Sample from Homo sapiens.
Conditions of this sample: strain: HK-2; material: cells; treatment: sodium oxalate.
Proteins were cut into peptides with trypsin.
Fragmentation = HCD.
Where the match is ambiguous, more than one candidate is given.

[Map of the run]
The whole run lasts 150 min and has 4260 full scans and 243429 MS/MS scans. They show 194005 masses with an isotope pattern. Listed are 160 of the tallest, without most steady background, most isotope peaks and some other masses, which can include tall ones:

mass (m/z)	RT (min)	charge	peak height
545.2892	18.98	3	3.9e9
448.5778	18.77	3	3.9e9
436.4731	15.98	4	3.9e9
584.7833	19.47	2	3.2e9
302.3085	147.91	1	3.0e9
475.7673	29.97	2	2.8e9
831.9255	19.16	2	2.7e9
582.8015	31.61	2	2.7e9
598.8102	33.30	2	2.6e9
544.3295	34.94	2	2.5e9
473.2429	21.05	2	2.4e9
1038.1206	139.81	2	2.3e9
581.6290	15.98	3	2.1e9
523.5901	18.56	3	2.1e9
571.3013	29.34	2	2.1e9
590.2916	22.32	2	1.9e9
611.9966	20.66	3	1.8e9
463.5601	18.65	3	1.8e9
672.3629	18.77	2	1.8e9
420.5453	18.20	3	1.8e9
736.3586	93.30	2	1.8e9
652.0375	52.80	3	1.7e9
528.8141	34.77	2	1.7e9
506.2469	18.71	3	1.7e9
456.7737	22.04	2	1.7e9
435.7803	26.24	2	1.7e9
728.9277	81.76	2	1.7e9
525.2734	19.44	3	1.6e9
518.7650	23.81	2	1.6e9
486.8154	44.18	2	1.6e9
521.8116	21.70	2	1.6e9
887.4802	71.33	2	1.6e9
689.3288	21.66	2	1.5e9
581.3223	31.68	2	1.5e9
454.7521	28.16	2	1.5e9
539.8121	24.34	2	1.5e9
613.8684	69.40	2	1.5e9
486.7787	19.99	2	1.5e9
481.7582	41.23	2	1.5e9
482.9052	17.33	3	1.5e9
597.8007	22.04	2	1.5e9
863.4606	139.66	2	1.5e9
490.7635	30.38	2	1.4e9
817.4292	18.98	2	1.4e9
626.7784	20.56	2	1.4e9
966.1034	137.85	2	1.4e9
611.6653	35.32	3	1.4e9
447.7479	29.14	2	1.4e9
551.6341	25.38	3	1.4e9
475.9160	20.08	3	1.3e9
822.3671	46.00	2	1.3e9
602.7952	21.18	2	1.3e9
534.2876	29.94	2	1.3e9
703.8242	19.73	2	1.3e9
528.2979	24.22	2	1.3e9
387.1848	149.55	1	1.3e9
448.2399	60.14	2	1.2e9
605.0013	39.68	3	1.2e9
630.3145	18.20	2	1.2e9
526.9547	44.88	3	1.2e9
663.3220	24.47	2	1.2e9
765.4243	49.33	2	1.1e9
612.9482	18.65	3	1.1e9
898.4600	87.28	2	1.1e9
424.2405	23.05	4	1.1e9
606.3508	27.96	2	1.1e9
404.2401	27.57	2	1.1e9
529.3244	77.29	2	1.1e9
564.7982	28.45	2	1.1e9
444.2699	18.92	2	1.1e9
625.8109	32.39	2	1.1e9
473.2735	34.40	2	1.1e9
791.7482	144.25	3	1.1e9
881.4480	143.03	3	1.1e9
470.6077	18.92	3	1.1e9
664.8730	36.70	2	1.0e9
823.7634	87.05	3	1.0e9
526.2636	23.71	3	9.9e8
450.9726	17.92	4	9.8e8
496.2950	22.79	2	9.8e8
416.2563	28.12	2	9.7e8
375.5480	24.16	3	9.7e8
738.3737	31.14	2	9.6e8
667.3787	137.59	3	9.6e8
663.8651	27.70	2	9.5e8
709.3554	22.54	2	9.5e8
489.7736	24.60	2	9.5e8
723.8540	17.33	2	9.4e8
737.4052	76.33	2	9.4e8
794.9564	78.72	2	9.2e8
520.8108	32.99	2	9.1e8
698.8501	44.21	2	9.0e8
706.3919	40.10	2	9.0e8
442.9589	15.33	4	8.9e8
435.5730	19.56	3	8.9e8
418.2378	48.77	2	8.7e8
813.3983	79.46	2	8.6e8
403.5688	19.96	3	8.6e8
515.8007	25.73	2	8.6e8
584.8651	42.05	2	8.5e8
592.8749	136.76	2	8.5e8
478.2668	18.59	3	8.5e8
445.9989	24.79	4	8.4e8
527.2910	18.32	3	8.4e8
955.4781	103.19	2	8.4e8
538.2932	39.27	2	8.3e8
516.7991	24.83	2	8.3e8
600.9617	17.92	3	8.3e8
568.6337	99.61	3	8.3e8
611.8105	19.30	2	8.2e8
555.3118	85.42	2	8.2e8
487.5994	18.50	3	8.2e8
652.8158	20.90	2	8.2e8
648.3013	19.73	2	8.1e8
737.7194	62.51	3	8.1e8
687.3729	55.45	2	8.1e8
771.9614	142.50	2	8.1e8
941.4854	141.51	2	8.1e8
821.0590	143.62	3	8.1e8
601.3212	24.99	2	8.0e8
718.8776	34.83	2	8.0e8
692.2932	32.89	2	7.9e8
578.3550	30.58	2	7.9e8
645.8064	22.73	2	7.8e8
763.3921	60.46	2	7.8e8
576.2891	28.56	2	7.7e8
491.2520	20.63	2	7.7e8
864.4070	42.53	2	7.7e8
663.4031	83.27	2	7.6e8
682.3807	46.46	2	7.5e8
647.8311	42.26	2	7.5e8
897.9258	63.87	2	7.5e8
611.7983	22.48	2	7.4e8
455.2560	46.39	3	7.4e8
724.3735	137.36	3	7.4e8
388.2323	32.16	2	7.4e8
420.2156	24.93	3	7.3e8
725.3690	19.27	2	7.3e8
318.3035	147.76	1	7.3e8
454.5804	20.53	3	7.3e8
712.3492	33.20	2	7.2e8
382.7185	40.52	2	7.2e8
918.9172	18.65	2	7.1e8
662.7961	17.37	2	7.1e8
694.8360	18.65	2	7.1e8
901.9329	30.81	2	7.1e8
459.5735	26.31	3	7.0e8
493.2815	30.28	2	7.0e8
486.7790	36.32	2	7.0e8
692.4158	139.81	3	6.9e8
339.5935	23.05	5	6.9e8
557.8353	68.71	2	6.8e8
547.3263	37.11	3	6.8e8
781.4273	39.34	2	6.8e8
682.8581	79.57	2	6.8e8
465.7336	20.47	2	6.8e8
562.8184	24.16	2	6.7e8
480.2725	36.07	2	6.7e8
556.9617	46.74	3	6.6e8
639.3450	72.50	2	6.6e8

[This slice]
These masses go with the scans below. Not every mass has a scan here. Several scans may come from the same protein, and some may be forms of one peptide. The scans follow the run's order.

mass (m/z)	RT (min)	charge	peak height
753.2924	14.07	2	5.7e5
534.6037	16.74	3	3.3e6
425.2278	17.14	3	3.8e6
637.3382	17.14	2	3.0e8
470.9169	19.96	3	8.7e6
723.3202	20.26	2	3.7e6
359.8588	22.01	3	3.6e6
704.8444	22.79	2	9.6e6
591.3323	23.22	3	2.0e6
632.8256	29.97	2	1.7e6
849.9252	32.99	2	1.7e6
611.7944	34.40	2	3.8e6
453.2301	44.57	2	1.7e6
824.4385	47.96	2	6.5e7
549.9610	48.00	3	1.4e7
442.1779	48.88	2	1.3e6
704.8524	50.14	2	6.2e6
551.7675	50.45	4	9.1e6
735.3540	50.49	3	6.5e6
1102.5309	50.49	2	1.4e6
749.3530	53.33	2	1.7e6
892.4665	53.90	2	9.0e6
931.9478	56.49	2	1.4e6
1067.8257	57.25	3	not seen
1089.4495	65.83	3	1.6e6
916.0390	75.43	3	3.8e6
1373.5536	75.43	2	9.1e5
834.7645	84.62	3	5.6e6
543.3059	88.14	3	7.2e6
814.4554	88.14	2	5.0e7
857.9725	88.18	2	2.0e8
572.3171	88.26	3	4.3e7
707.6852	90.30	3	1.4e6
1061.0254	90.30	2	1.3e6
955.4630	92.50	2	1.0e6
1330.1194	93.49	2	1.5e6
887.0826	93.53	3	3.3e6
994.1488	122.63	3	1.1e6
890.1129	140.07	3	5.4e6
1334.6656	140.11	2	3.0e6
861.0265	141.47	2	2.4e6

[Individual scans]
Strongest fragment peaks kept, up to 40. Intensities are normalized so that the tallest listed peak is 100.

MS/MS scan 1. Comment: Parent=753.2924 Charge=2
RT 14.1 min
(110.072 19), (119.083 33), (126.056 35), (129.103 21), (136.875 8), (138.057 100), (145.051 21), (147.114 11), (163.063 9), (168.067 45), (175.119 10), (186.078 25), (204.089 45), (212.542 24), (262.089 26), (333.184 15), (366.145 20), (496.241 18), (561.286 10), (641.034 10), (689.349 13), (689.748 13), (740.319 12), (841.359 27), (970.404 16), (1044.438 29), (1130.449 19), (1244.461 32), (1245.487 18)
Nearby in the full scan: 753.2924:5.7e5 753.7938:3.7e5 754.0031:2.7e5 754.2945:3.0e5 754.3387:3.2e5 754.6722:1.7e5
Labelled peaks: y1-18 at 129.103; y1 at 147.114; b2 at 262.089; y3 at 333.184; y4 at 496.241; y6 at 740.319; y7 at 841.359; y8 at 970.404; y9 at 1130.449; y10 at 1244.461
Best hit: TC[+57.0215]NC[+57.0215]ETEDYGEK
Probability correct: 0.99
From: Heterogeneous nuclear ribonucleoprotein U (HNRNPU, Q00839)

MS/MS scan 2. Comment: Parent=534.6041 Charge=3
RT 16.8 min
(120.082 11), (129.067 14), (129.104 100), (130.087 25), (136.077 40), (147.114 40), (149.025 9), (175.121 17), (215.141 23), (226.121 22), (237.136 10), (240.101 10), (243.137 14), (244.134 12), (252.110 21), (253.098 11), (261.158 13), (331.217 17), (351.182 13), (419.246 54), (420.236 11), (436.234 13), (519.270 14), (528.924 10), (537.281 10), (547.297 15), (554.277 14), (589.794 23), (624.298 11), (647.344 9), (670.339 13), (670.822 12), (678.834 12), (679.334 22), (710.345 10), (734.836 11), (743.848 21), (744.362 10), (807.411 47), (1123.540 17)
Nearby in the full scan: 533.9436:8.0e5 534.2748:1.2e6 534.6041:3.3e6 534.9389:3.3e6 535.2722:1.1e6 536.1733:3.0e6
Labelled peaks: y1-18 at 129.104; y1-17 at 130.087; immonium Y at 136.077; y1 at 147.114; y2-17 at 244.134; b2 at 252.110; y2 at 261.158; b3 at 351.182; precursor-17^3+ at 528.924; b9^2+ at 554.277; b10^2+ at 589.794; y5 at 624.298; y9 at 1123.540
Best hit: HNVKPEC[+57.0215]LEAYNK
Probability correct: 0.99
From: Protein NipSnap homolog 2 (NIPSNAP2, O75323)

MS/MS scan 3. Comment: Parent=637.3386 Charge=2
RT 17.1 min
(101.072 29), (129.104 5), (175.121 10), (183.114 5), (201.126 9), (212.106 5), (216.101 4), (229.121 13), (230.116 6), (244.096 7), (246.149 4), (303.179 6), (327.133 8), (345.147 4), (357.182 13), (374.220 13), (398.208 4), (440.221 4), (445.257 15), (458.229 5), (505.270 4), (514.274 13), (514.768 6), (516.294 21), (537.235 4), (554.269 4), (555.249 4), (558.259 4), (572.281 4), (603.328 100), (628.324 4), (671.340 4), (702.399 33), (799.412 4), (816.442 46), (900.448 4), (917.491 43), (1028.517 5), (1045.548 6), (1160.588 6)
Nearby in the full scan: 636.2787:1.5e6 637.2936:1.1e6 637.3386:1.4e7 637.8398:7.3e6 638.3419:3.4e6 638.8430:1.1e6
Labelled peaks: immonium Q at 101.072; y1 at 175.121; a2 at 201.126; int QT-18 at 212.106; int TN at 216.101; b2 at 229.121; int QT at 230.116; int DQ at 244.096; y2 at 303.179; int DQT-18 at 327.133; int DQT at 345.147; b3 at 357.182; y3 at 374.220; b4-18 at 440.221; y4 at 445.257; b4 at 458.229; y10-18^2+ at 514.274; y10-17^2+ at 514.768; y5 at 516.294; b5-18 at 554.269; b5-17 at 555.249; y11-17^2+ at 572.281; y6 at 603.328; precursor-18^2+ at 628.324; b6 at 671.340; y7 at 702.399; y8-17 at 799.412; y8 at 816.442; b9 at 900.448; y9 at 917.491; y10-17 at 1028.517; y10 at 1045.548; y11 at 1160.588
Best hit: LDQTNVSAAAQR
Probability correct: 0.99
From: Heterogeneous nuclear ribonucleoprotein U (HNRNPU, Q00839)

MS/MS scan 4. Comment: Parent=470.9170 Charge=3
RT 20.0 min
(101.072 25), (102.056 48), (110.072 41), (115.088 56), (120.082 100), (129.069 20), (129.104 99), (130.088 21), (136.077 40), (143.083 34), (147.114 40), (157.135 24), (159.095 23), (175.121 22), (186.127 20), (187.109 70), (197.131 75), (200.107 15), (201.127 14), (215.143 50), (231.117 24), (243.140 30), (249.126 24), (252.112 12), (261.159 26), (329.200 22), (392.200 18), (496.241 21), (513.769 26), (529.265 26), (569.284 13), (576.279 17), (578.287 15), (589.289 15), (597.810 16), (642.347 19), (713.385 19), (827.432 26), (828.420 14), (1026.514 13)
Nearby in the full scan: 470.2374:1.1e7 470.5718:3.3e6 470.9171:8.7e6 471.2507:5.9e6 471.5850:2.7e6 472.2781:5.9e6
Labelled peaks: immonium Q at 101.072; immonium E at 102.056; immonium H at 110.072; a2 at 115.088; y1-18 at 129.104; y1-17 at 130.088; b2 at 143.083; y1 at 147.114; y3 at 392.200; int LHNM at 496.241; y9^2+ at 513.769; y4 at 529.265; y10-18^2+ at 569.284; y10^2+ at 578.287; y5 at 642.347; y6 at 713.385; y7 at 827.432; y9 at 1026.514
Best hit: AALEAQNALHNMK
Probability correct: 0.99
From: CUGBP Elav-like family member 1 (CELF1, Q92879)

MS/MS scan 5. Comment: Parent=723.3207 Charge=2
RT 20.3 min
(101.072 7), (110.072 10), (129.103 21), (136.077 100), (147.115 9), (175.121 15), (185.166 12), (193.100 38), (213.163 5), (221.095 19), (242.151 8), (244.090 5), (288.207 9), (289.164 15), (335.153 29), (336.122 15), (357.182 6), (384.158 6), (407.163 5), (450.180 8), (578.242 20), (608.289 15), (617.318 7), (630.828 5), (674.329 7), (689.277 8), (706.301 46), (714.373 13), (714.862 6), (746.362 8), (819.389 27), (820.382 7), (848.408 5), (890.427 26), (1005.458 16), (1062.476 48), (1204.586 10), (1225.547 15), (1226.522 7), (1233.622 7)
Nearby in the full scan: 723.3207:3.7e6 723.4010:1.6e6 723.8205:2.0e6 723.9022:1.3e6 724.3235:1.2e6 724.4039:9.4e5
Labelled peaks: immonium Q at 101.072; immonium Y at 136.077; y1 at 175.121; a2 at 193.100; b2 at 221.095; int LQ at 242.151; y2 at 335.153; int YGD at 336.122; int GDAL at 357.182; b3 at 384.158; int YGDA at 407.163; y3 at 450.180; y4 at 578.242; y5-17 at 689.277; y5 at 706.301; y6 at 819.389; y7 at 890.427; y8 at 1005.458; y9 at 1062.476; y10 at 1225.547
Best hit: GYYGDALQQDC[+57.0215]R
Probability correct: 0.99
From: Laminin subunit beta-1 (LAMB1, P07942)

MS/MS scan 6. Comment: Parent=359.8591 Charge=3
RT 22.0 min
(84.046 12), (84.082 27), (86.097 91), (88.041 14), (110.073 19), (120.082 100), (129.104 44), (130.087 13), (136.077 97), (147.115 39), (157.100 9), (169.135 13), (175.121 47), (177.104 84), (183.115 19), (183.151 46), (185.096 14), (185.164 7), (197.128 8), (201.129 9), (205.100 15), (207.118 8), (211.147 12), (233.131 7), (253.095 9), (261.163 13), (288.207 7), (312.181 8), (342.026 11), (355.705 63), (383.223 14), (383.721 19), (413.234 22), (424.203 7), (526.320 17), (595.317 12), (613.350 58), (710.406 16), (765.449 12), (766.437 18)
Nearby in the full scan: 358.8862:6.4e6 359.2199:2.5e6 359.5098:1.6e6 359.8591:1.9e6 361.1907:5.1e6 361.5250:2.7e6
Labelled peaks: immonium L/I at 86.097; immonium H at 110.073; immonium F at 120.082; immonium Y at 136.077; int PS-28 at 157.100; y1 at 175.121; a2 at 177.104; int PS at 185.096; b2 at 205.100; y3^2+ at 207.118; y2 at 312.181; y6^2+ at 355.705; y3 at 413.234; y4 at 526.320; y5 at 613.350; y6 at 710.406
Best hit: GFYPSITHR
Probability correct: 0.99
From: NADH-ubiquinone oxidoreductase chain 5 (MT-ND5, P03915)

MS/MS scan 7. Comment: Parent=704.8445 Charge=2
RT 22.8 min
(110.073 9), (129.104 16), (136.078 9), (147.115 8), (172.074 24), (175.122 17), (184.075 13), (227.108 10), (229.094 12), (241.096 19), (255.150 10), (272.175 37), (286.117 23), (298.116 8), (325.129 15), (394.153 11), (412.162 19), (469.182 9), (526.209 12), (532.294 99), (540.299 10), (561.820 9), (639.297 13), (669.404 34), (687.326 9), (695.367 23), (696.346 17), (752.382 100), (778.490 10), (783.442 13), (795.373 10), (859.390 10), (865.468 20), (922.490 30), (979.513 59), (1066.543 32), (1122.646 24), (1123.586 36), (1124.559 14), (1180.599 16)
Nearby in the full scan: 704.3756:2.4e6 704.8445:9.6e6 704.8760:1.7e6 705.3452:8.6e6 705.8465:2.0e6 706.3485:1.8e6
Labelled peaks: immonium Y at 136.078; b3 at 172.074; y1 at 175.122; b4 at 229.094; y2-17 at 255.150; y2 at 272.175; b5 at 286.117; b6-18 at 325.129; b7-18 at 412.162; b8-18 at 469.182; b9-18 at 526.209; y4 at 532.294; b10-18 at 639.297; y6 at 752.382; y7 at 865.468; y8 at 922.490; y9 at 979.513; y10 at 1066.543; y12 at 1180.599
Best hit: GGGGGGSGGIGYPYPR
Probability correct: 0.99
From: Heterogeneous nuclear ribonucleoprotein U (HNRNPU, Q00839)

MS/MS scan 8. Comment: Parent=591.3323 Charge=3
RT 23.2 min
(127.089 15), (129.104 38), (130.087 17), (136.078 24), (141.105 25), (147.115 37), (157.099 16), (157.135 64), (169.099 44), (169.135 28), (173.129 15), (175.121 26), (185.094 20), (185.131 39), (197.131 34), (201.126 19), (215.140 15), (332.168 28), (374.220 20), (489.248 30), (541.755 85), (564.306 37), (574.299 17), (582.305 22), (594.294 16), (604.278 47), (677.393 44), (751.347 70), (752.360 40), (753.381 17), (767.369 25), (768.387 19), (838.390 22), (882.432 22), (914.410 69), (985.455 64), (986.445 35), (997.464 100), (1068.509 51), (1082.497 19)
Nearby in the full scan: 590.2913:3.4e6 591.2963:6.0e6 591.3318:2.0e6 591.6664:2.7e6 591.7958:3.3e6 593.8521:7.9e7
Labelled peaks: y1-18 at 129.104; y1-17 at 130.087; y1 at 147.115; a2 at 173.129; b2 at 201.126; y5 at 564.306; y6 at 677.393
Best hit: ISQHQISTSIITSTQK
Probability correct: 0.90
From: NADH-ubiquinone oxidoreductase chain 5 (MT-ND5, P03915)

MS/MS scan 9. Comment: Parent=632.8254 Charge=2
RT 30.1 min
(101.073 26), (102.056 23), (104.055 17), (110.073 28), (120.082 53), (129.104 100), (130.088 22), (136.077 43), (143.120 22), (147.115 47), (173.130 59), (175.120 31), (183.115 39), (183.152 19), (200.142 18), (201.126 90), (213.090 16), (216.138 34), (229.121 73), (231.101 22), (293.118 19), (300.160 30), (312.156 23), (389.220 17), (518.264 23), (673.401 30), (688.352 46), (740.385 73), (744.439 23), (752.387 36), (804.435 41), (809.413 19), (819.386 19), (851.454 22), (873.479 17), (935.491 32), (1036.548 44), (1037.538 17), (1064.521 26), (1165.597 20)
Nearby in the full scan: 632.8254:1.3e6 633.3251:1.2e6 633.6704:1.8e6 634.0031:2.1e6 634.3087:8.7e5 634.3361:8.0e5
Labelled peaks: immonium Q at 101.073; immonium E at 102.056; immonium M at 104.055; y1-18 at 129.104; y1-17 at 130.088; y1 at 147.115; a2 at 173.130; b2-18 at 183.115; b2 at 201.126; b3-18 at 312.156; y6 at 673.401; y7 at 804.435; y8 at 935.491; y9 at 1064.521; y10 at 1165.597
Best hit: VTEMMAQVEVK
Probability correct: 0.90
From: Laminin subunit beta-1 (LAMB1, P07942)

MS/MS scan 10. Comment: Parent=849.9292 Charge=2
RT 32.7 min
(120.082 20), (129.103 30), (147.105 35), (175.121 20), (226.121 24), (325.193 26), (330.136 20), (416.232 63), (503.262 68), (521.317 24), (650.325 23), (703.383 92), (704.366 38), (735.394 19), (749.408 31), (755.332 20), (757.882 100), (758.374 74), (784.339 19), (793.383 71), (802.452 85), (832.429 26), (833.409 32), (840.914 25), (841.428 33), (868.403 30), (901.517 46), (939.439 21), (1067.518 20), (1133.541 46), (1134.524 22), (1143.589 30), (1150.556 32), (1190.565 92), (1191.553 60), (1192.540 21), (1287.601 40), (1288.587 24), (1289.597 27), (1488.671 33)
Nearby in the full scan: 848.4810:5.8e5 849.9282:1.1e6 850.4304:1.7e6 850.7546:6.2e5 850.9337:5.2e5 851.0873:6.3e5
Labelled peaks: y1 at 175.121; y4 at 416.232; y5 at 503.262; y7 at 703.383; y15^2+ at 793.383; y8 at 802.452; precursor-18^2+ at 840.914; precursor-17^2+ at 841.428; y9 at 901.517
Best hit: IPDDDNQVVSLSPGSR
Probability correct: 0.99
From: Laminin subunit beta-1 (LAMB1, P07942)

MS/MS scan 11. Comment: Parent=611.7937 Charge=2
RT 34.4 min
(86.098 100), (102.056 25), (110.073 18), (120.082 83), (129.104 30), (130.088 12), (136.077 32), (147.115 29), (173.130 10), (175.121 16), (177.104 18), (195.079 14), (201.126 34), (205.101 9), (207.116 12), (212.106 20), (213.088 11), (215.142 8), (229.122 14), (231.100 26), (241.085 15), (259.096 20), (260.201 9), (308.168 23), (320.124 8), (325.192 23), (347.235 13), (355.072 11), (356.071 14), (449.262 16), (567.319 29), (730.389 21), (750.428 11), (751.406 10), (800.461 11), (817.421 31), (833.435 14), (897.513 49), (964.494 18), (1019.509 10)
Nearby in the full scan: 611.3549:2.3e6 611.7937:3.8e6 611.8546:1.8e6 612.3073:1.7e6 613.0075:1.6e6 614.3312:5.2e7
Labelled peaks: immonium L/I at 86.098; a1 at 102.056; immonium F at 120.082; y1-18 at 129.104; y1-17 at 130.088; immonium Y at 136.077; y1 at 147.115; int SL-28 at 173.130; int SL at 201.126; a2 at 231.100; b2-18 at 241.085; b2 at 259.096; y2 at 260.201; y3 at 347.235; y5 at 567.319; y6 at 730.389; y7 at 817.421; y8 at 964.494
Best hit: EEFSYGYSLK
Probability correct: 0.99
From: Heterogeneous nuclear ribonucleoprotein U (HNRNPU, Q00839)

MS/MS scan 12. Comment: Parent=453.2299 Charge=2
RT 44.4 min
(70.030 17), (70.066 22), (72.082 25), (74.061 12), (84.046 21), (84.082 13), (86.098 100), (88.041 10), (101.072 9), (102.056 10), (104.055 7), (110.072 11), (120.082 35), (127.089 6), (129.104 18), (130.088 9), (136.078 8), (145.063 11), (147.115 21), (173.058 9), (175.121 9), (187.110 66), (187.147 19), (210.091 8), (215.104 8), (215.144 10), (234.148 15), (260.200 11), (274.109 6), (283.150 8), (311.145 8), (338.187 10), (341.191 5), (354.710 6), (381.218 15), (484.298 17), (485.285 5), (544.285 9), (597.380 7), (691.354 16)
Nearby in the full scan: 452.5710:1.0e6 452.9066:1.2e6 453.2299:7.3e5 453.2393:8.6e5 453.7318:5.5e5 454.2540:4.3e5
Labelled peaks: immonium V at 72.082; immonium K-17 at 84.082; a1 at 88.041; immonium F at 120.082; y1-18 at 129.104; y1-17 at 130.088; immonium Y at 136.078; y1 at 147.115; a2 at 187.110; b2 at 215.104; y2 at 234.148; y3 at 381.218; y4 at 544.285; y5 at 691.354
Best hit: DVFYFSK
Probability correct: 0.99
From: Glycerol-3-phosphate acyltransferase 3 (GPAT3, Q53EU6)

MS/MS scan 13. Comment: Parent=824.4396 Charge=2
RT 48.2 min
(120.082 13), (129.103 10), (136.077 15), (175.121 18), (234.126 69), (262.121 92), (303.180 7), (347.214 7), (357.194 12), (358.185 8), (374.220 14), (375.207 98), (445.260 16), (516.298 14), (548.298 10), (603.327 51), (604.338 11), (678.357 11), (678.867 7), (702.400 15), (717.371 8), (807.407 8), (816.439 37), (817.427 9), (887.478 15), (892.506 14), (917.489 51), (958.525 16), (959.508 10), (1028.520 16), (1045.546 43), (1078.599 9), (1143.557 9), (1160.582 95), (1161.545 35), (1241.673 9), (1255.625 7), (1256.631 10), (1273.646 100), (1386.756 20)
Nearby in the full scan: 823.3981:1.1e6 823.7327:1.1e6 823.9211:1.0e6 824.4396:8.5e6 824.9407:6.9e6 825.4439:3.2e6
Against scan 3, the neutral mass is about 374.20 Da heavier. Shared peaks include scan 3's y3, y4, y5, y6, y7, y8, y9 and y11. Shifted by that mass: scan 3's b6 to 1045.546 (b9 here).
Labelled peaks: immonium F at 120.082; y1 at 175.121; a2 at 234.126; b2 at 262.121; y2 at 303.180; a3 at 347.214; b3-18 at 357.194; b3-17 at 358.185; y3 at 374.220; b3 at 375.207; y4 at 445.260; y5 at 516.298; y6 at 603.327; y7 at 702.400; y8 at 816.439; y9 at 917.489; b9-17 at 1028.520; b9 at 1045.546; y11-17 at 1143.557; y11 at 1160.582; b12-18 at 1256.631; y12 at 1273.646; y13 at 1386.756
Best hit: NFILDQTNVSAAAQR
Probability correct: 0.99
From: Heterogeneous nuclear ribonucleoprotein U (HNRNPU, Q00839)

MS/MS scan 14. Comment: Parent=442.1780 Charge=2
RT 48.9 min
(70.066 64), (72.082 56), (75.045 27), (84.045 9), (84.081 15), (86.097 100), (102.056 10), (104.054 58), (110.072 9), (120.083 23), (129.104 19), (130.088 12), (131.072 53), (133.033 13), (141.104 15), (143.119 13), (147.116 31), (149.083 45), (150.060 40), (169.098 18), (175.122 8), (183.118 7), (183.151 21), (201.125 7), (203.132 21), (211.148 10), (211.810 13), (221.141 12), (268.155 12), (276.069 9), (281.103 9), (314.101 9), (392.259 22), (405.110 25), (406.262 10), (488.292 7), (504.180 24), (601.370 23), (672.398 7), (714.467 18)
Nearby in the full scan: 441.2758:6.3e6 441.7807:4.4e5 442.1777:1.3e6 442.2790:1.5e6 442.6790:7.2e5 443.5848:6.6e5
Labelled peaks: immonium V at 72.082; immonium E-18 at 84.045; immonium E at 102.056; immonium M at 104.054; y1 at 150.060; b2 at 276.069; y2 at 281.103; b3 at 405.110; b4 at 504.180
Best hit: DC[+57.0215]EVVMM
Probability correct: 0.65
From: Heterogeneous nuclear ribonucleoprotein U (HNRNPU, Q00839), if the peptide is right

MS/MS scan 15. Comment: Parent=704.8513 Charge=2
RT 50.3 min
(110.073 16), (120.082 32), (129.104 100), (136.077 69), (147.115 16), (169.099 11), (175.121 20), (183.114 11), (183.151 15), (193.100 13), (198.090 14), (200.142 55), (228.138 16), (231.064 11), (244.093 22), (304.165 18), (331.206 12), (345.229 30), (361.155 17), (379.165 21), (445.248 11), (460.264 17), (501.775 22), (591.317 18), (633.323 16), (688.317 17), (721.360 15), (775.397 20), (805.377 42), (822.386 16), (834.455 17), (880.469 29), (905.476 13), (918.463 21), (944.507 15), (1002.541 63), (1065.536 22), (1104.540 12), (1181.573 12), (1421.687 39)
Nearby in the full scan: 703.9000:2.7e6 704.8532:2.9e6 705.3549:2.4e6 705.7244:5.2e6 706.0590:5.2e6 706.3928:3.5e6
Labelled peaks: y1-18 at 129.104; immonium Y at 136.077; y1 at 147.115; b3 at 244.093; int YPAL at 445.248; y9^2+ at 501.775; b7 at 688.317; y6 at 721.360; y7 at 834.455; y8 at 905.476; y9 at 1002.541
Best hit: EGGYPALTEVMNK
Probability correct: 0.99
From: Protein NipSnap homolog 2 (NIPSNAP2, O75323)

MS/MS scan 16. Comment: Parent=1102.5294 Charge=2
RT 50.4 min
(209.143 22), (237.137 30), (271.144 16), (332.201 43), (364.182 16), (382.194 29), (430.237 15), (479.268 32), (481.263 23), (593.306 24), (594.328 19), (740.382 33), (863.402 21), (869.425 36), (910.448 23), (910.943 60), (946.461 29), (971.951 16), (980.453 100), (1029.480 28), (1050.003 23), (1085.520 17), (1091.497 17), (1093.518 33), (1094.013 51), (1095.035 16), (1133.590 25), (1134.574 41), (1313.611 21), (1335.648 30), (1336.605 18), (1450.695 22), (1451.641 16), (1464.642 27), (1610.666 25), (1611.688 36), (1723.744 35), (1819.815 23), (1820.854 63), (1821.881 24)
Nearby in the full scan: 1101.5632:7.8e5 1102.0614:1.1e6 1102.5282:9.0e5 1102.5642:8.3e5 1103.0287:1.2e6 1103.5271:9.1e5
Labelled peaks: int HV-28 at 209.143; int HV at 237.137; y3 at 332.201; b3-18 at 364.182; b3 at 382.194; y4 at 479.268; b4 at 481.263; y5 at 593.306; b5 at 594.328; y6 at 740.382; b14^2+ at 863.402; y7 at 869.425; y16-17^2+ at 971.951; y16^2+ at 980.453; b17^2+ at 1029.480; precursor-18^2+ at 1093.518; precursor-17^2+ at 1094.013; y11 at 1313.611; b12 at 1464.642; y13 at 1610.666; b13 at 1611.688; y14 at 1723.744
Best hit: FPHVLC[+57.0215]HNC[+57.0215]AVEFNFGQK
Probability correct: 0.99
From: Heterogeneous nuclear ribonucleoprotein U (HNRNPU, Q00839)

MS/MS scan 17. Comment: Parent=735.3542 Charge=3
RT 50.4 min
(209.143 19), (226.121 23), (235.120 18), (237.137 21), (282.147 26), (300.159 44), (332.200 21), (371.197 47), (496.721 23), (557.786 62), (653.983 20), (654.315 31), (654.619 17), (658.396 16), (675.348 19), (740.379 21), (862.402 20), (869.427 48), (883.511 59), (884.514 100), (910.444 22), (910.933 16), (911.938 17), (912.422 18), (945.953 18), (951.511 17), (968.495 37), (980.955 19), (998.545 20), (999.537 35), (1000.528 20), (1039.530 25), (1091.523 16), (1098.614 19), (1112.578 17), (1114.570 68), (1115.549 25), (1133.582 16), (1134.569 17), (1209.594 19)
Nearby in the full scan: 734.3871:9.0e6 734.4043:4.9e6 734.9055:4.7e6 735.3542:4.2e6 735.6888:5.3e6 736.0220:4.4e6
Same neutral mass as scan 16, at another charge and at about the same time. Shared peaks include scan 16's y3, y6 and y7.
Labelled peaks: y3 at 332.200; y16^3+ at 653.983; y16^3+ iso1 at 654.315; y6 at 740.379; y14^2+ at 862.402; y7 at 869.427; y15^2+ at 911.938; y8 at 968.495; y9 at 1039.530
Best hit: FPHVLC[+57.0215]HNC[+57.0215]AVEFNFGQK
Probability correct: 0.90
From: Heterogeneous nuclear ribonucleoprotein U (HNRNPU, Q00839)

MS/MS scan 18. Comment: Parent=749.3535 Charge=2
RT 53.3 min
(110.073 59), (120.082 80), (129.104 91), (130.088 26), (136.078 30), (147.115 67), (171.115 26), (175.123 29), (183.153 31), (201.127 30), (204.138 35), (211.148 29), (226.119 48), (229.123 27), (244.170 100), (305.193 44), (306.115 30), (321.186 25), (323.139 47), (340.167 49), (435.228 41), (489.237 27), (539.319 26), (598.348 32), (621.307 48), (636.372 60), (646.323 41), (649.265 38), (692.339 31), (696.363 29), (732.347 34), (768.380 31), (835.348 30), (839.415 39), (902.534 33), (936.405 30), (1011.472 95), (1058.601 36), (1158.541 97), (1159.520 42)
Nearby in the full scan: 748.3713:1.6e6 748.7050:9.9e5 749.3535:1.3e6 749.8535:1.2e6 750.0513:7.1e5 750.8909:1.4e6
Labelled peaks: immonium F at 120.082; y1-18 at 129.104; y1-17 at 130.088; y1 at 147.115; y3 at 321.186; b3-17 at 323.139; b3 at 340.167; y4 at 435.228; y5 at 621.307; y12^2+ at 692.339; y6 at 768.380; y7 at 839.415; y9 at 1011.472; y10 at 1158.541; b10-18 at 1159.520
Best hit: NPQFGDAFWNSSK
Probability correct: 0.99
From: Glycerol-3-phosphate acyltransferase 3 (GPAT3, Q53EU6)

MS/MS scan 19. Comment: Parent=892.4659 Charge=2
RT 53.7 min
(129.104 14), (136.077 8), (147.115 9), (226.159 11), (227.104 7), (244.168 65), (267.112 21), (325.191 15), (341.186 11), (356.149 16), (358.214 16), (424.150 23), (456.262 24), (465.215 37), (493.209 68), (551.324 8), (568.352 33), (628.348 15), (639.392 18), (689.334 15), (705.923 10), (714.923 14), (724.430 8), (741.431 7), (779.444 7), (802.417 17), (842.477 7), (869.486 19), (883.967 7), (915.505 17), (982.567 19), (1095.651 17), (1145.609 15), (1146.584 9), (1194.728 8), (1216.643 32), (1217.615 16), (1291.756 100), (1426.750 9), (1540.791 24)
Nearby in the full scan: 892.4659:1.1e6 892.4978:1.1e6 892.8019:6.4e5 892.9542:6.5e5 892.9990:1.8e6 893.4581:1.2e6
Labelled peaks: immonium Y at 136.077; y4 at 456.262; y6 at 628.348; y7 at 741.431; y8 at 842.477; precursor-17^2+ at 883.967; y11 at 1145.609
Best hit: ISSSYTTTTTITAPPSR
Probability correct: 0.85
From: Stearoyl-CoA desaturase (SCD, O00767)

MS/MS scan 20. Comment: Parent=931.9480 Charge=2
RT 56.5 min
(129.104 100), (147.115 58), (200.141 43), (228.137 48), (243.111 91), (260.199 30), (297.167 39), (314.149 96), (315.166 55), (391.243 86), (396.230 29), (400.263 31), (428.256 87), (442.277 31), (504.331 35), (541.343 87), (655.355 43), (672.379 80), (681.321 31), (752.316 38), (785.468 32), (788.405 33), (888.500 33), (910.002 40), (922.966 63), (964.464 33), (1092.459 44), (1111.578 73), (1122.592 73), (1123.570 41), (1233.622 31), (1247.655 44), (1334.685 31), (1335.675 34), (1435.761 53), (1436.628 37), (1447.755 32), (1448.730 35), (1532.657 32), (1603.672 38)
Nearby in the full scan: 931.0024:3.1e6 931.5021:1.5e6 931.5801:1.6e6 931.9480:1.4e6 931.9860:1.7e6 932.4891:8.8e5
Labelled peaks: y1-18 at 129.104; y1 at 147.115; y2 at 260.199; y4-18 at 428.256; y5-18 at 541.343; b7 at 752.316; b10 at 1092.459; y10 at 1111.578; b14 at 1532.657
Best hit: MN[-17.0265]GTLDHPDQPDLDAIK
Probability correct: 0.35
From: CUGBP Elav-like family member 1 (CELF1, Q92879), if the peptide is right

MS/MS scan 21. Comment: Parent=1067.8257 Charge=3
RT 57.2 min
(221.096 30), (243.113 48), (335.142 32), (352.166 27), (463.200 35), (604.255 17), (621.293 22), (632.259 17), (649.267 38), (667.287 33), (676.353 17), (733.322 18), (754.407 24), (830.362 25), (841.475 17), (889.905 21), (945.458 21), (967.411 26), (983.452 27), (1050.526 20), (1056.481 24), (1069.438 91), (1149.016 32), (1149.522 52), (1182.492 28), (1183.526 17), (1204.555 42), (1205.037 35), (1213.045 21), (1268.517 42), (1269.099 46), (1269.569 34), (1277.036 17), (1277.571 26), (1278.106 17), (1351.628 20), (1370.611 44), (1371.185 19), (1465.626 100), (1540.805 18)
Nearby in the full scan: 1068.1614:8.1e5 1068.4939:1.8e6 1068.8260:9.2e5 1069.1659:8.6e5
Labelled peaks: b2 at 221.096; b3 at 335.142; b4 at 463.200; b5-17 at 632.259; b5 at 649.267; y5 at 667.287; y11^2+ at 733.322; y6 at 830.362; y14^2+ at 889.905; y7 at 967.411; y16^2+ at 1056.481; y18^2+ at 1149.016; y18^2+ iso1 at 1149.522; y9 at 1182.492; y19-17^2+ at 1204.555; y19^2+ at 1213.045; y11 at 1465.626
Best hit: GYNQWQQGQFWGQKPWSQHYHQGYY
Probability correct: 0.99
From: Heterogeneous nuclear ribonucleoprotein U (HNRNPU, Q00839)

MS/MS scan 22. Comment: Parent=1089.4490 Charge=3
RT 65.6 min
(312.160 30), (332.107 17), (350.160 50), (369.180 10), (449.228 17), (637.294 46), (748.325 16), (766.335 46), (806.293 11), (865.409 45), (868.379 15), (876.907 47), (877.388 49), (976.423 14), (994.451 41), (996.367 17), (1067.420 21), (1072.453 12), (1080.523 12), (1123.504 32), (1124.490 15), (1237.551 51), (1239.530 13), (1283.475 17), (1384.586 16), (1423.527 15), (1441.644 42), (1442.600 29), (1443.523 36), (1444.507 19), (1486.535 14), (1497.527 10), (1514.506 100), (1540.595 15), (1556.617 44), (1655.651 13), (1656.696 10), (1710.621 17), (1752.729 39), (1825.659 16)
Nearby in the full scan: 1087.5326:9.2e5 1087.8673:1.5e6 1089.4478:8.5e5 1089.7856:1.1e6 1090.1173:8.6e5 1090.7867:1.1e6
Labelled peaks: int PVD at 312.160; b3 at 332.107; y3 at 350.160; int PVDG at 369.180; y4 at 449.228; y6 at 637.294; y7-18 at 748.325; y7 at 766.335; b14^2+ at 806.293; y8 at 865.409; y16-17^2+ at 868.379; y16^2+ at 876.907; y9-18 at 976.423; y9 at 994.451; b8 at 996.367; y10 at 1123.504; y11 at 1237.551; b11 at 1283.475; y12 at 1384.586; y13 at 1441.644; b12 at 1443.523; a13 at 1486.535; b13-17 at 1497.527; b13 at 1514.506; y14 at 1556.617; b15 at 1710.621; b16 at 1825.659
Best hit: GNC[+57.0215]FC[+57.0215]YGHASEC[+57.0215]APVDGFNEEVEGMVHGH
Probability correct: 0.99
From: Laminin subunit beta-1 (LAMB1, P07942)

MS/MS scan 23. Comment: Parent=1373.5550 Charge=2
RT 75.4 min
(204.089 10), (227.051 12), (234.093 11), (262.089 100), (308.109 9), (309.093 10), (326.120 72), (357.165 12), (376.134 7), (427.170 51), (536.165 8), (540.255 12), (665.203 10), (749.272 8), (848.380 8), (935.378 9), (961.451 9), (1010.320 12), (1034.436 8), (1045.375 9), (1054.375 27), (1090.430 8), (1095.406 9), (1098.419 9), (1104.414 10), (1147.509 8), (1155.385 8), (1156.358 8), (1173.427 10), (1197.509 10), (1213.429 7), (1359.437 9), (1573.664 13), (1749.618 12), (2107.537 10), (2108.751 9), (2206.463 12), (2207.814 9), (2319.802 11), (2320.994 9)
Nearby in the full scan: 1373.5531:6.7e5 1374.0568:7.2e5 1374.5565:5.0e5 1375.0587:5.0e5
Labelled peaks: a2 at 234.093; b2 at 262.089; y2-18 at 308.109; y2 at 326.120; b3 at 376.134; y3 at 427.170; b4 at 536.165; y4 at 540.255; b5 at 665.203; b8 at 1010.320; b17-18^2+ at 1045.375; b17^2+ at 1054.375; b18-17^2+ at 1095.406; b9-18 at 1155.385; b9-17 at 1156.358; b11 at 1359.437; y13 at 1573.664; b14 at 1749.618
Best hit: TC[+57.0215]NC[+57.0215]ETEDYGEKFDENDVITC[+57.0215]F
Probability correct: 0.99
From: Heterogeneous nuclear ribonucleoprotein U (HNRNPU, Q00839)

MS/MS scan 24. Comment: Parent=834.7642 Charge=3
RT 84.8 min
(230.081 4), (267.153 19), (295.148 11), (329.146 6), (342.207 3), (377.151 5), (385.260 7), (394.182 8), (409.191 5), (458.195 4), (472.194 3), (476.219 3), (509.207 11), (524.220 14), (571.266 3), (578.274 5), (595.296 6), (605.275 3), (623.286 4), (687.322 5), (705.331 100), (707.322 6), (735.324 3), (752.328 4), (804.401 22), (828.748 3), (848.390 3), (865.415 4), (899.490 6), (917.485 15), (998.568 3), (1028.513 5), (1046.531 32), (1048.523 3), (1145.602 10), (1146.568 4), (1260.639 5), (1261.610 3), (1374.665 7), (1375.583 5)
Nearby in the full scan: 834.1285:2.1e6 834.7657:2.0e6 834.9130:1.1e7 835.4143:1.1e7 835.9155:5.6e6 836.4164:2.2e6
Labelled peaks: y3 at 385.260; precursor-18^3+ at 828.748; y8 at 899.490; y9 at 998.568
Best hit: EDVHSQVIC[+57.0215]EVAHVTLQGDPLR
Probability correct: 0.60
From: Tyrosine-protein phosphatase non-receptor type substrate 1 (SIRPA, P78324) (or a close relative), if the peptide is right

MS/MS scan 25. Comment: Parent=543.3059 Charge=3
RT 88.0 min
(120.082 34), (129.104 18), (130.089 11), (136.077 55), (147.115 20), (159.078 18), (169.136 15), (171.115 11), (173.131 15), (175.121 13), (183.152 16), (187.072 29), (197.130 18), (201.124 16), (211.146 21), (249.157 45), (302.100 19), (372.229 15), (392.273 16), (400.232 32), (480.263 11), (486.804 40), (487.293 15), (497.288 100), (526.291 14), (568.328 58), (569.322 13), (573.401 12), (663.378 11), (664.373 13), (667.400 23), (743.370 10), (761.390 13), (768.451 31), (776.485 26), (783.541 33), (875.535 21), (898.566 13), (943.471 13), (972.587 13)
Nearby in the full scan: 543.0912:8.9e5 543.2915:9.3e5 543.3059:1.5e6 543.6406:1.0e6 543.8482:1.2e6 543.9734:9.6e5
Labelled peaks: immonium F at 120.082; y1 at 175.121; y4 at 400.232; y5-17 at 480.263; y5 at 497.288; y6 at 568.328; y7 at 667.400; b8-18 at 743.370; b8 at 761.390; y8 at 768.451
Best hit: SGPTSLFAVTVAPPGAR
Probability correct: 0.90
From: Heterogeneous nuclear ribonucleoprotein U (HNRNPU, Q00839)

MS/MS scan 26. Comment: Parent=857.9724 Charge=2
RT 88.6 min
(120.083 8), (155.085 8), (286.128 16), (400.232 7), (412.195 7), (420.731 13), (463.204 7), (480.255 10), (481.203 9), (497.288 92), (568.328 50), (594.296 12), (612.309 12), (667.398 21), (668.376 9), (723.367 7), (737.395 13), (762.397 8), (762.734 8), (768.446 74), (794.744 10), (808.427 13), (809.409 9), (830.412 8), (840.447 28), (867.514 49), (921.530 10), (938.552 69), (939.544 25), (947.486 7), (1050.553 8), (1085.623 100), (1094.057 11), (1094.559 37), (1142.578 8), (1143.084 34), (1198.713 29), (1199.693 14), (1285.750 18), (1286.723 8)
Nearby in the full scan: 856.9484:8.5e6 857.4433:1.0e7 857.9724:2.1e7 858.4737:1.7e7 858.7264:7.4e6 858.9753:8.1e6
Compared with scan 25, this peptide measures about 87.03 Da heavier. Shared peaks include that scan's y4, y5, y6, y7 and y8.
Labelled peaks: immonium F at 120.083; int GP at 155.085; y4 at 400.232; y5-17 at 480.255; y5 at 497.288; y6 at 568.328; b7-18 at 612.309; y7 at 667.398; y8 at 768.446; b9-18 at 830.412; y9 at 867.514; y10-17 at 921.530; y10 at 938.552; b10 at 947.486; y11 at 1085.623; y12 at 1198.713; y13 at 1285.750
Best hit: SSGPTSLFAVTVAPPGAR
Probability correct: 0.99
From: Heterogeneous nuclear ribonucleoprotein U (HNRNPU, Q00839)

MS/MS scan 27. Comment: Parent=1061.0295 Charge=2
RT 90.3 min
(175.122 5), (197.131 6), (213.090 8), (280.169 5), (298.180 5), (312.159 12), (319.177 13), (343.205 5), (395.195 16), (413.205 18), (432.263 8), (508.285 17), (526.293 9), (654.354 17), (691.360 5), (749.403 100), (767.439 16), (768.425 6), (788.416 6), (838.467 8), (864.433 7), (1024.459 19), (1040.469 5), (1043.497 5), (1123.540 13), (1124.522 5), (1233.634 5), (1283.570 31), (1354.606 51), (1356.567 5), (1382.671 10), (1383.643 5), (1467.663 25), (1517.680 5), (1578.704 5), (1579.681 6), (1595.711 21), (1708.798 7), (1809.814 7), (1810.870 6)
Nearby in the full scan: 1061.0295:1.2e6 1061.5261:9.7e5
Labelled peaks: y1 at 175.122; int PV at 197.131; b2 at 213.090; int PVT-18 at 280.169; int PVT at 298.180; b3 at 312.159; y3 at 319.177; b4-18 at 395.195; b4 at 413.205; y4 at 432.263; b5-18 at 508.285; b5 at 526.293; b6 at 654.354; y7 at 749.403; b7 at 767.439; b8 at 838.467; y8 at 864.433; y9 at 1024.459; y10 at 1123.540; y11 at 1283.570; y12 at 1354.606; y13 at 1467.663; y14-17 at 1578.704; y15 at 1708.798
Best hit: DPVTLQLAC[+57.0215]VC[+57.0215]DPGYIGSR
Probability correct: 0.99
From: Laminin subunit beta-1 (LAMB1, P07942)

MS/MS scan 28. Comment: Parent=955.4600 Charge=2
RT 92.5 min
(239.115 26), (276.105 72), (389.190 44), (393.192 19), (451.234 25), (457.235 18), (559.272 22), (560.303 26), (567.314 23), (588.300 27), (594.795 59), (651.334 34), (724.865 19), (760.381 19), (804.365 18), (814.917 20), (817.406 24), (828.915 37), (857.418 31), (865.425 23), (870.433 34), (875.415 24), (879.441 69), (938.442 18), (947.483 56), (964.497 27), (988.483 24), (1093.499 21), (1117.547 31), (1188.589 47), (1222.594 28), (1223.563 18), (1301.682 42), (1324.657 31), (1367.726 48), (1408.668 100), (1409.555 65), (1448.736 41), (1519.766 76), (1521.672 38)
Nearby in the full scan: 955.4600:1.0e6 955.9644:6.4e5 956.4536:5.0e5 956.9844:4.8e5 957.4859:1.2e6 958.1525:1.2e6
Labelled peaks: b3 at 276.105; b4 at 389.190; y5 at 567.314; y8 at 964.497; b10 at 1093.499
Best hit: SGMLLGEEEFSYGYSLK
Probability correct: 0.80
From: Heterogeneous nuclear ribonucleoprotein U (HNRNPU, Q00839), if the peptide is right

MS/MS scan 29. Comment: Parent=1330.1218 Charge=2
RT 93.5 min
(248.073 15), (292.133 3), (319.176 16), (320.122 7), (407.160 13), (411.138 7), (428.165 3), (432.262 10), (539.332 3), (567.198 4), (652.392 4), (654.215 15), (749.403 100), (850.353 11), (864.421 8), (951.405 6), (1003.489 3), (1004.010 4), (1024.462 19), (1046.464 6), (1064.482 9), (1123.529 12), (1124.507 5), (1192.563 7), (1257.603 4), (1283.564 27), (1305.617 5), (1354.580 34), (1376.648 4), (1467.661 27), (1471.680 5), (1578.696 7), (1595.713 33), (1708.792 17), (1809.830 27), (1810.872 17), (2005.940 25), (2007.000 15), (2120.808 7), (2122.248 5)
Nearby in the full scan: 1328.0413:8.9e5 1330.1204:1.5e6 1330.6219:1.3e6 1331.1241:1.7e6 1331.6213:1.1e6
Compared with scan 27, the neutral mass is about 538.18 Da heavier. Shared peaks include scan 27's y7, y8, y9, y10, y11, y12, y13 and y15. Moved by the same mass: scan 27's b3 to 850.353 (b7 here), b4 to 951.405 (b8 here), b5 to 1064.482 (b9 here), b6 to 1192.563 (b10 here), b7 to 1305.617 (b11 here).
Labelled peaks: b2 at 248.073; int YQ at 292.133; y3 at 319.176; int YQD at 407.160; b3 at 411.138; y4 at 432.262; b5 at 654.215; y7 at 749.403; b7 at 850.353; y8 at 864.421; b8 at 951.405; y18^2+ at 1003.489; y9 at 1024.462; b9-18 at 1046.464; b9 at 1064.482; y10 at 1123.529; b10 at 1192.563; y11 at 1283.564; b11 at 1305.617; y12 at 1354.580; b12 at 1376.648; y13 at 1467.661; y14-17 at 1578.696; y14 at 1595.713; y15 at 1708.792; y16 at 1809.830
Best hit: SC[+57.0215]YQDPVTLQLAC[+57.0215]VC[+57.0215]DPGYIGSR
Probability correct: 0.99
From: Laminin subunit beta-1 (LAMB1, P07942)

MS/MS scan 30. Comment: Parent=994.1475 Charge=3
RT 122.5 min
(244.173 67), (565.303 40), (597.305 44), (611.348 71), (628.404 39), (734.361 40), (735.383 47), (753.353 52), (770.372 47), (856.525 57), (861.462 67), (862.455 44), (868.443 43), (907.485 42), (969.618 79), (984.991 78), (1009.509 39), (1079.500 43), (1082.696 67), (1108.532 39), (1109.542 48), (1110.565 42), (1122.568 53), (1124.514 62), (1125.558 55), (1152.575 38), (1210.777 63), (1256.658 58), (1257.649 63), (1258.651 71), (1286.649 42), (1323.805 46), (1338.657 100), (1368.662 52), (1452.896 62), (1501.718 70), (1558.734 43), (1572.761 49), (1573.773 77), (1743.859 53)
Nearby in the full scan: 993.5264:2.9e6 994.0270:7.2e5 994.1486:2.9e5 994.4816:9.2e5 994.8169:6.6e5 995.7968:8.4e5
Labelled peaks: y4 at 611.348; b6 at 734.361; y9 at 1152.575; y11 at 1338.657; y12 at 1501.718
Best hit: YPC[+57.0215]TLVGTWNTWYGEQDQAVHLWR
Probability correct: 0.60
From: Protein NipSnap homolog 2 (NIPSNAP2, O75323), if the peptide is right

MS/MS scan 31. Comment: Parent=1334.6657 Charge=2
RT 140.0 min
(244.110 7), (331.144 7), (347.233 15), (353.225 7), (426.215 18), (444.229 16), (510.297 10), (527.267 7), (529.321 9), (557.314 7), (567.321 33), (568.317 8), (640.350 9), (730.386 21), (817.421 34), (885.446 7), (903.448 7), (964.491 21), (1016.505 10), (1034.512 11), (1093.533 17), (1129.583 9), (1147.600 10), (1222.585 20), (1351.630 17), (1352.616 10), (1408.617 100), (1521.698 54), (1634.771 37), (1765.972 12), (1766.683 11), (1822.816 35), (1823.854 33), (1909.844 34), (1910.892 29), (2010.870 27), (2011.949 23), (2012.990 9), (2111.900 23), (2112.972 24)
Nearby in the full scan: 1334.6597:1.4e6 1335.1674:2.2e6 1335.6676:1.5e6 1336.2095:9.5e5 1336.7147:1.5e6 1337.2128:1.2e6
Relative to scan 11, this peptide measures about 1445.74 Da heavier. Recurring here: scan 11's y3, y5, y6, y7 and y8.
Labelled peaks: int GW at 244.110; int GWS at 331.144; y3 at 347.233; b4-18 at 426.215; b4 at 444.229; y4 at 510.297; a5 at 529.321; b5 at 557.314; y5 at 567.321; b6-18 at 640.350; y6 at 730.386; y7 at 817.421; b9-18 at 885.446; y8 at 964.491; b10-18 at 1016.505; b10 at 1034.512; y9 at 1093.533; b11-18 at 1129.583; b11 at 1147.600; y10 at 1222.585; y11 at 1351.630
Best hit: IGWSLTTSGMLLGEEEFSYGYSLK
Probability correct: 0.99
From: Heterogeneous nuclear ribonucleoprotein U (HNRNPU, Q00839)

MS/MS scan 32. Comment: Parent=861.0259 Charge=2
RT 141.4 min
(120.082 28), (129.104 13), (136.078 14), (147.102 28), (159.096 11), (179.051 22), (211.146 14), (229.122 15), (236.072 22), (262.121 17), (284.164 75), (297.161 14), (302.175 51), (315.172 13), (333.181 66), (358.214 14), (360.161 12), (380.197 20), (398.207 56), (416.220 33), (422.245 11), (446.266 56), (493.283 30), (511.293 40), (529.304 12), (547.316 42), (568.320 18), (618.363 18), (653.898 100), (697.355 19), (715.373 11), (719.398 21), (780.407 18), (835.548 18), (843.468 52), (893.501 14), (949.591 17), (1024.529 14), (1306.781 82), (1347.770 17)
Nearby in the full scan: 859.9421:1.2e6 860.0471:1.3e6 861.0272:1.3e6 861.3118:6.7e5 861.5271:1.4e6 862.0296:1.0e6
Labelled peaks: none made
Best hit: none found

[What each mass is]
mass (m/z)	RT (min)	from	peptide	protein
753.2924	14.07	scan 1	TC[+57.0215]NC[+57.0215]ETEDYGEK	HNRNPU
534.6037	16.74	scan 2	HNVKPEC[+57.0215]LEAYNK	NIPSNAP2
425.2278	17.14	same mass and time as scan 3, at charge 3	LDQTNVSAAAQR	HNRNPU
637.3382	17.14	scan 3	LDQTNVSAAAQR	HNRNPU
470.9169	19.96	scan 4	AALEAQNALHNMK	CELF1
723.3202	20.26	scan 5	GYYGDALQQDC[+57.0215]R	LAMB1
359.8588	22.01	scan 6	GFYPSITHR	MT-ND5
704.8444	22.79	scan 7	GGGGGGSGGIGYPYPR	HNRNPU
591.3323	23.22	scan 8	ISQHQISTSIITSTQK	MT-ND5
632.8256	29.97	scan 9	VTEMMAQVEVK	LAMB1
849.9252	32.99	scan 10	IPDDDNQVVSLSPGSR	LAMB1
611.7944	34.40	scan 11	EEFSYGYSLK	HNRNPU
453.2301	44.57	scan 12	DVFYFSK	GPAT3
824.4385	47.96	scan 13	NFILDQTNVSAAAQR	HNRNPU
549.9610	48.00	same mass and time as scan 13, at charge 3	NFILDQTNVSAAAQR	HNRNPU
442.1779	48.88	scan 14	DC[+57.0215]EVVMM (uncertain)	HNRNPU, if the peptide is right
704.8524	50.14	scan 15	EGGYPALTEVMNK	NIPSNAP2
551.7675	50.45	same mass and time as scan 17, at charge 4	FPHVLC[+57.0215]HNC[+57.0215]AVEFNFGQK	HNRNPU
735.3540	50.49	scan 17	FPHVLC[+57.0215]HNC[+57.0215]AVEFNFGQK	HNRNPU
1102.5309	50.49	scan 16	FPHVLC[+57.0215]HNC[+57.0215]AVEFNFGQK	HNRNPU
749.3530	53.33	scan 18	NPQFGDAFWNSSK	GPAT3
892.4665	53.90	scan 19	ISSSYTTTTTITAPPSR	SCD
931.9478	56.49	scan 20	MN[-17.0265]GTLDHPDQPDLDAIK (only a guess)	CELF1, if the peptide is right
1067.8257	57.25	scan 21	GYNQWQQGQFWGQKPWSQHYHQGYY	HNRNPU
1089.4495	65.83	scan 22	GNC[+57.0215]FC[+57.0215]YGHASEC[+57.0215]APVDGFNEEVEGMVHGH	LAMB1
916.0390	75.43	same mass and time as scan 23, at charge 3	TC[+57.0215]NC[+57.0215]ETEDYGEKFDENDVITC[+57.0215]F	HNRNPU
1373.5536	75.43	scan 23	TC[+57.0215]NC[+57.0215]ETEDYGEKFDENDVITC[+57.0215]F	HNRNPU
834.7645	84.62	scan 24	EDVHSQVIC[+57.0215]EVAHVTLQGDPLR (uncertain)	SIRPA (or a close relative), if the peptide is right
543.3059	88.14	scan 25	SGPTSLFAVTVAPPGAR	HNRNPU
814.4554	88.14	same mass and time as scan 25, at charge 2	SGPTSLFAVTVAPPGAR	HNRNPU
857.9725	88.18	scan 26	SSGPTSLFAVTVAPPGAR	HNRNPU
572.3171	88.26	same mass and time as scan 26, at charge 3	SSGPTSLFAVTVAPPGAR	HNRNPU
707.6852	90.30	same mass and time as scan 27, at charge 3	DPVTLQLAC[+57.0215]VC[+57.0215]DPGYIGSR	LAMB1
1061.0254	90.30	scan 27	DPVTLQLAC[+57.0215]VC[+57.0215]DPGYIGSR	LAMB1
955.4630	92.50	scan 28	SGMLLGEEEFSYGYSLK (uncertain)	HNRNPU, if the peptide is right
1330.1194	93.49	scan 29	SC[+57.0215]YQDPVTLQLAC[+57.0215]VC[+57.0215]DPGYIGSR	LAMB1
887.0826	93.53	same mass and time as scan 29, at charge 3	SC[+57.0215]YQDPVTLQLAC[+57.0215]VC[+57.0215]DPGYIGSR	LAMB1
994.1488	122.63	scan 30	YPC[+57.0215]TLVGTWNTWYGEQDQAVHLWR (uncertain)	NIPSNAP2, if the peptide is right
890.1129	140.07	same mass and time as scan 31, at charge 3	IGWSLTTSGMLLGEEEFSYGYSLK	HNRNPU
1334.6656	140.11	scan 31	IGWSLTTSGMLLGEEEFSYGYSLK	HNRNPU
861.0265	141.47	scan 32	no label	-

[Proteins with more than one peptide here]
- Scans 1, 3, 7, 11, 13, 16, 17, 21, 23, 25, 26 and 31: 11 peptides of Heterogeneous nuclear ribonucleoprotein U (HNRNPU, Q00839). These scans cover residues 187-204, 361-384, 388-409, 445-462, 576-590, 740-755 and 801-825 of its 825 residues. Scans 14 and 28 may belong here too.
- Scans 2 and 15: 2 peptides of Protein NipSnap homolog 2 (NIPSNAP2, O75323). These scans cover residues 79-91 and 131-143 of its 286 residues. Scan 30 may belong here too.
- Scans 5, 9, 10, 22, 27 and 29: 6 peptides of Laminin subunit beta-1 (LAMB1, P07942). These scans cover residues 269-297, 647-662, 932-954, 1015-1026 and 1260-1270 of its 1786 residues.
- Scans 6 and 8: 2 peptides of NADH-ubiquinone oxidoreductase chain 5 (MT-ND5, P03915). These scans cover residues 527-535 and 566-581 of its 603 residues.
- Scans 12 and 18: 2 peptides of Glycerol-3-phosphate acyltransferase 3 (GPAT3, Q53EU6). These scans cover residues 95-101 and 334-346 of its 434 residues.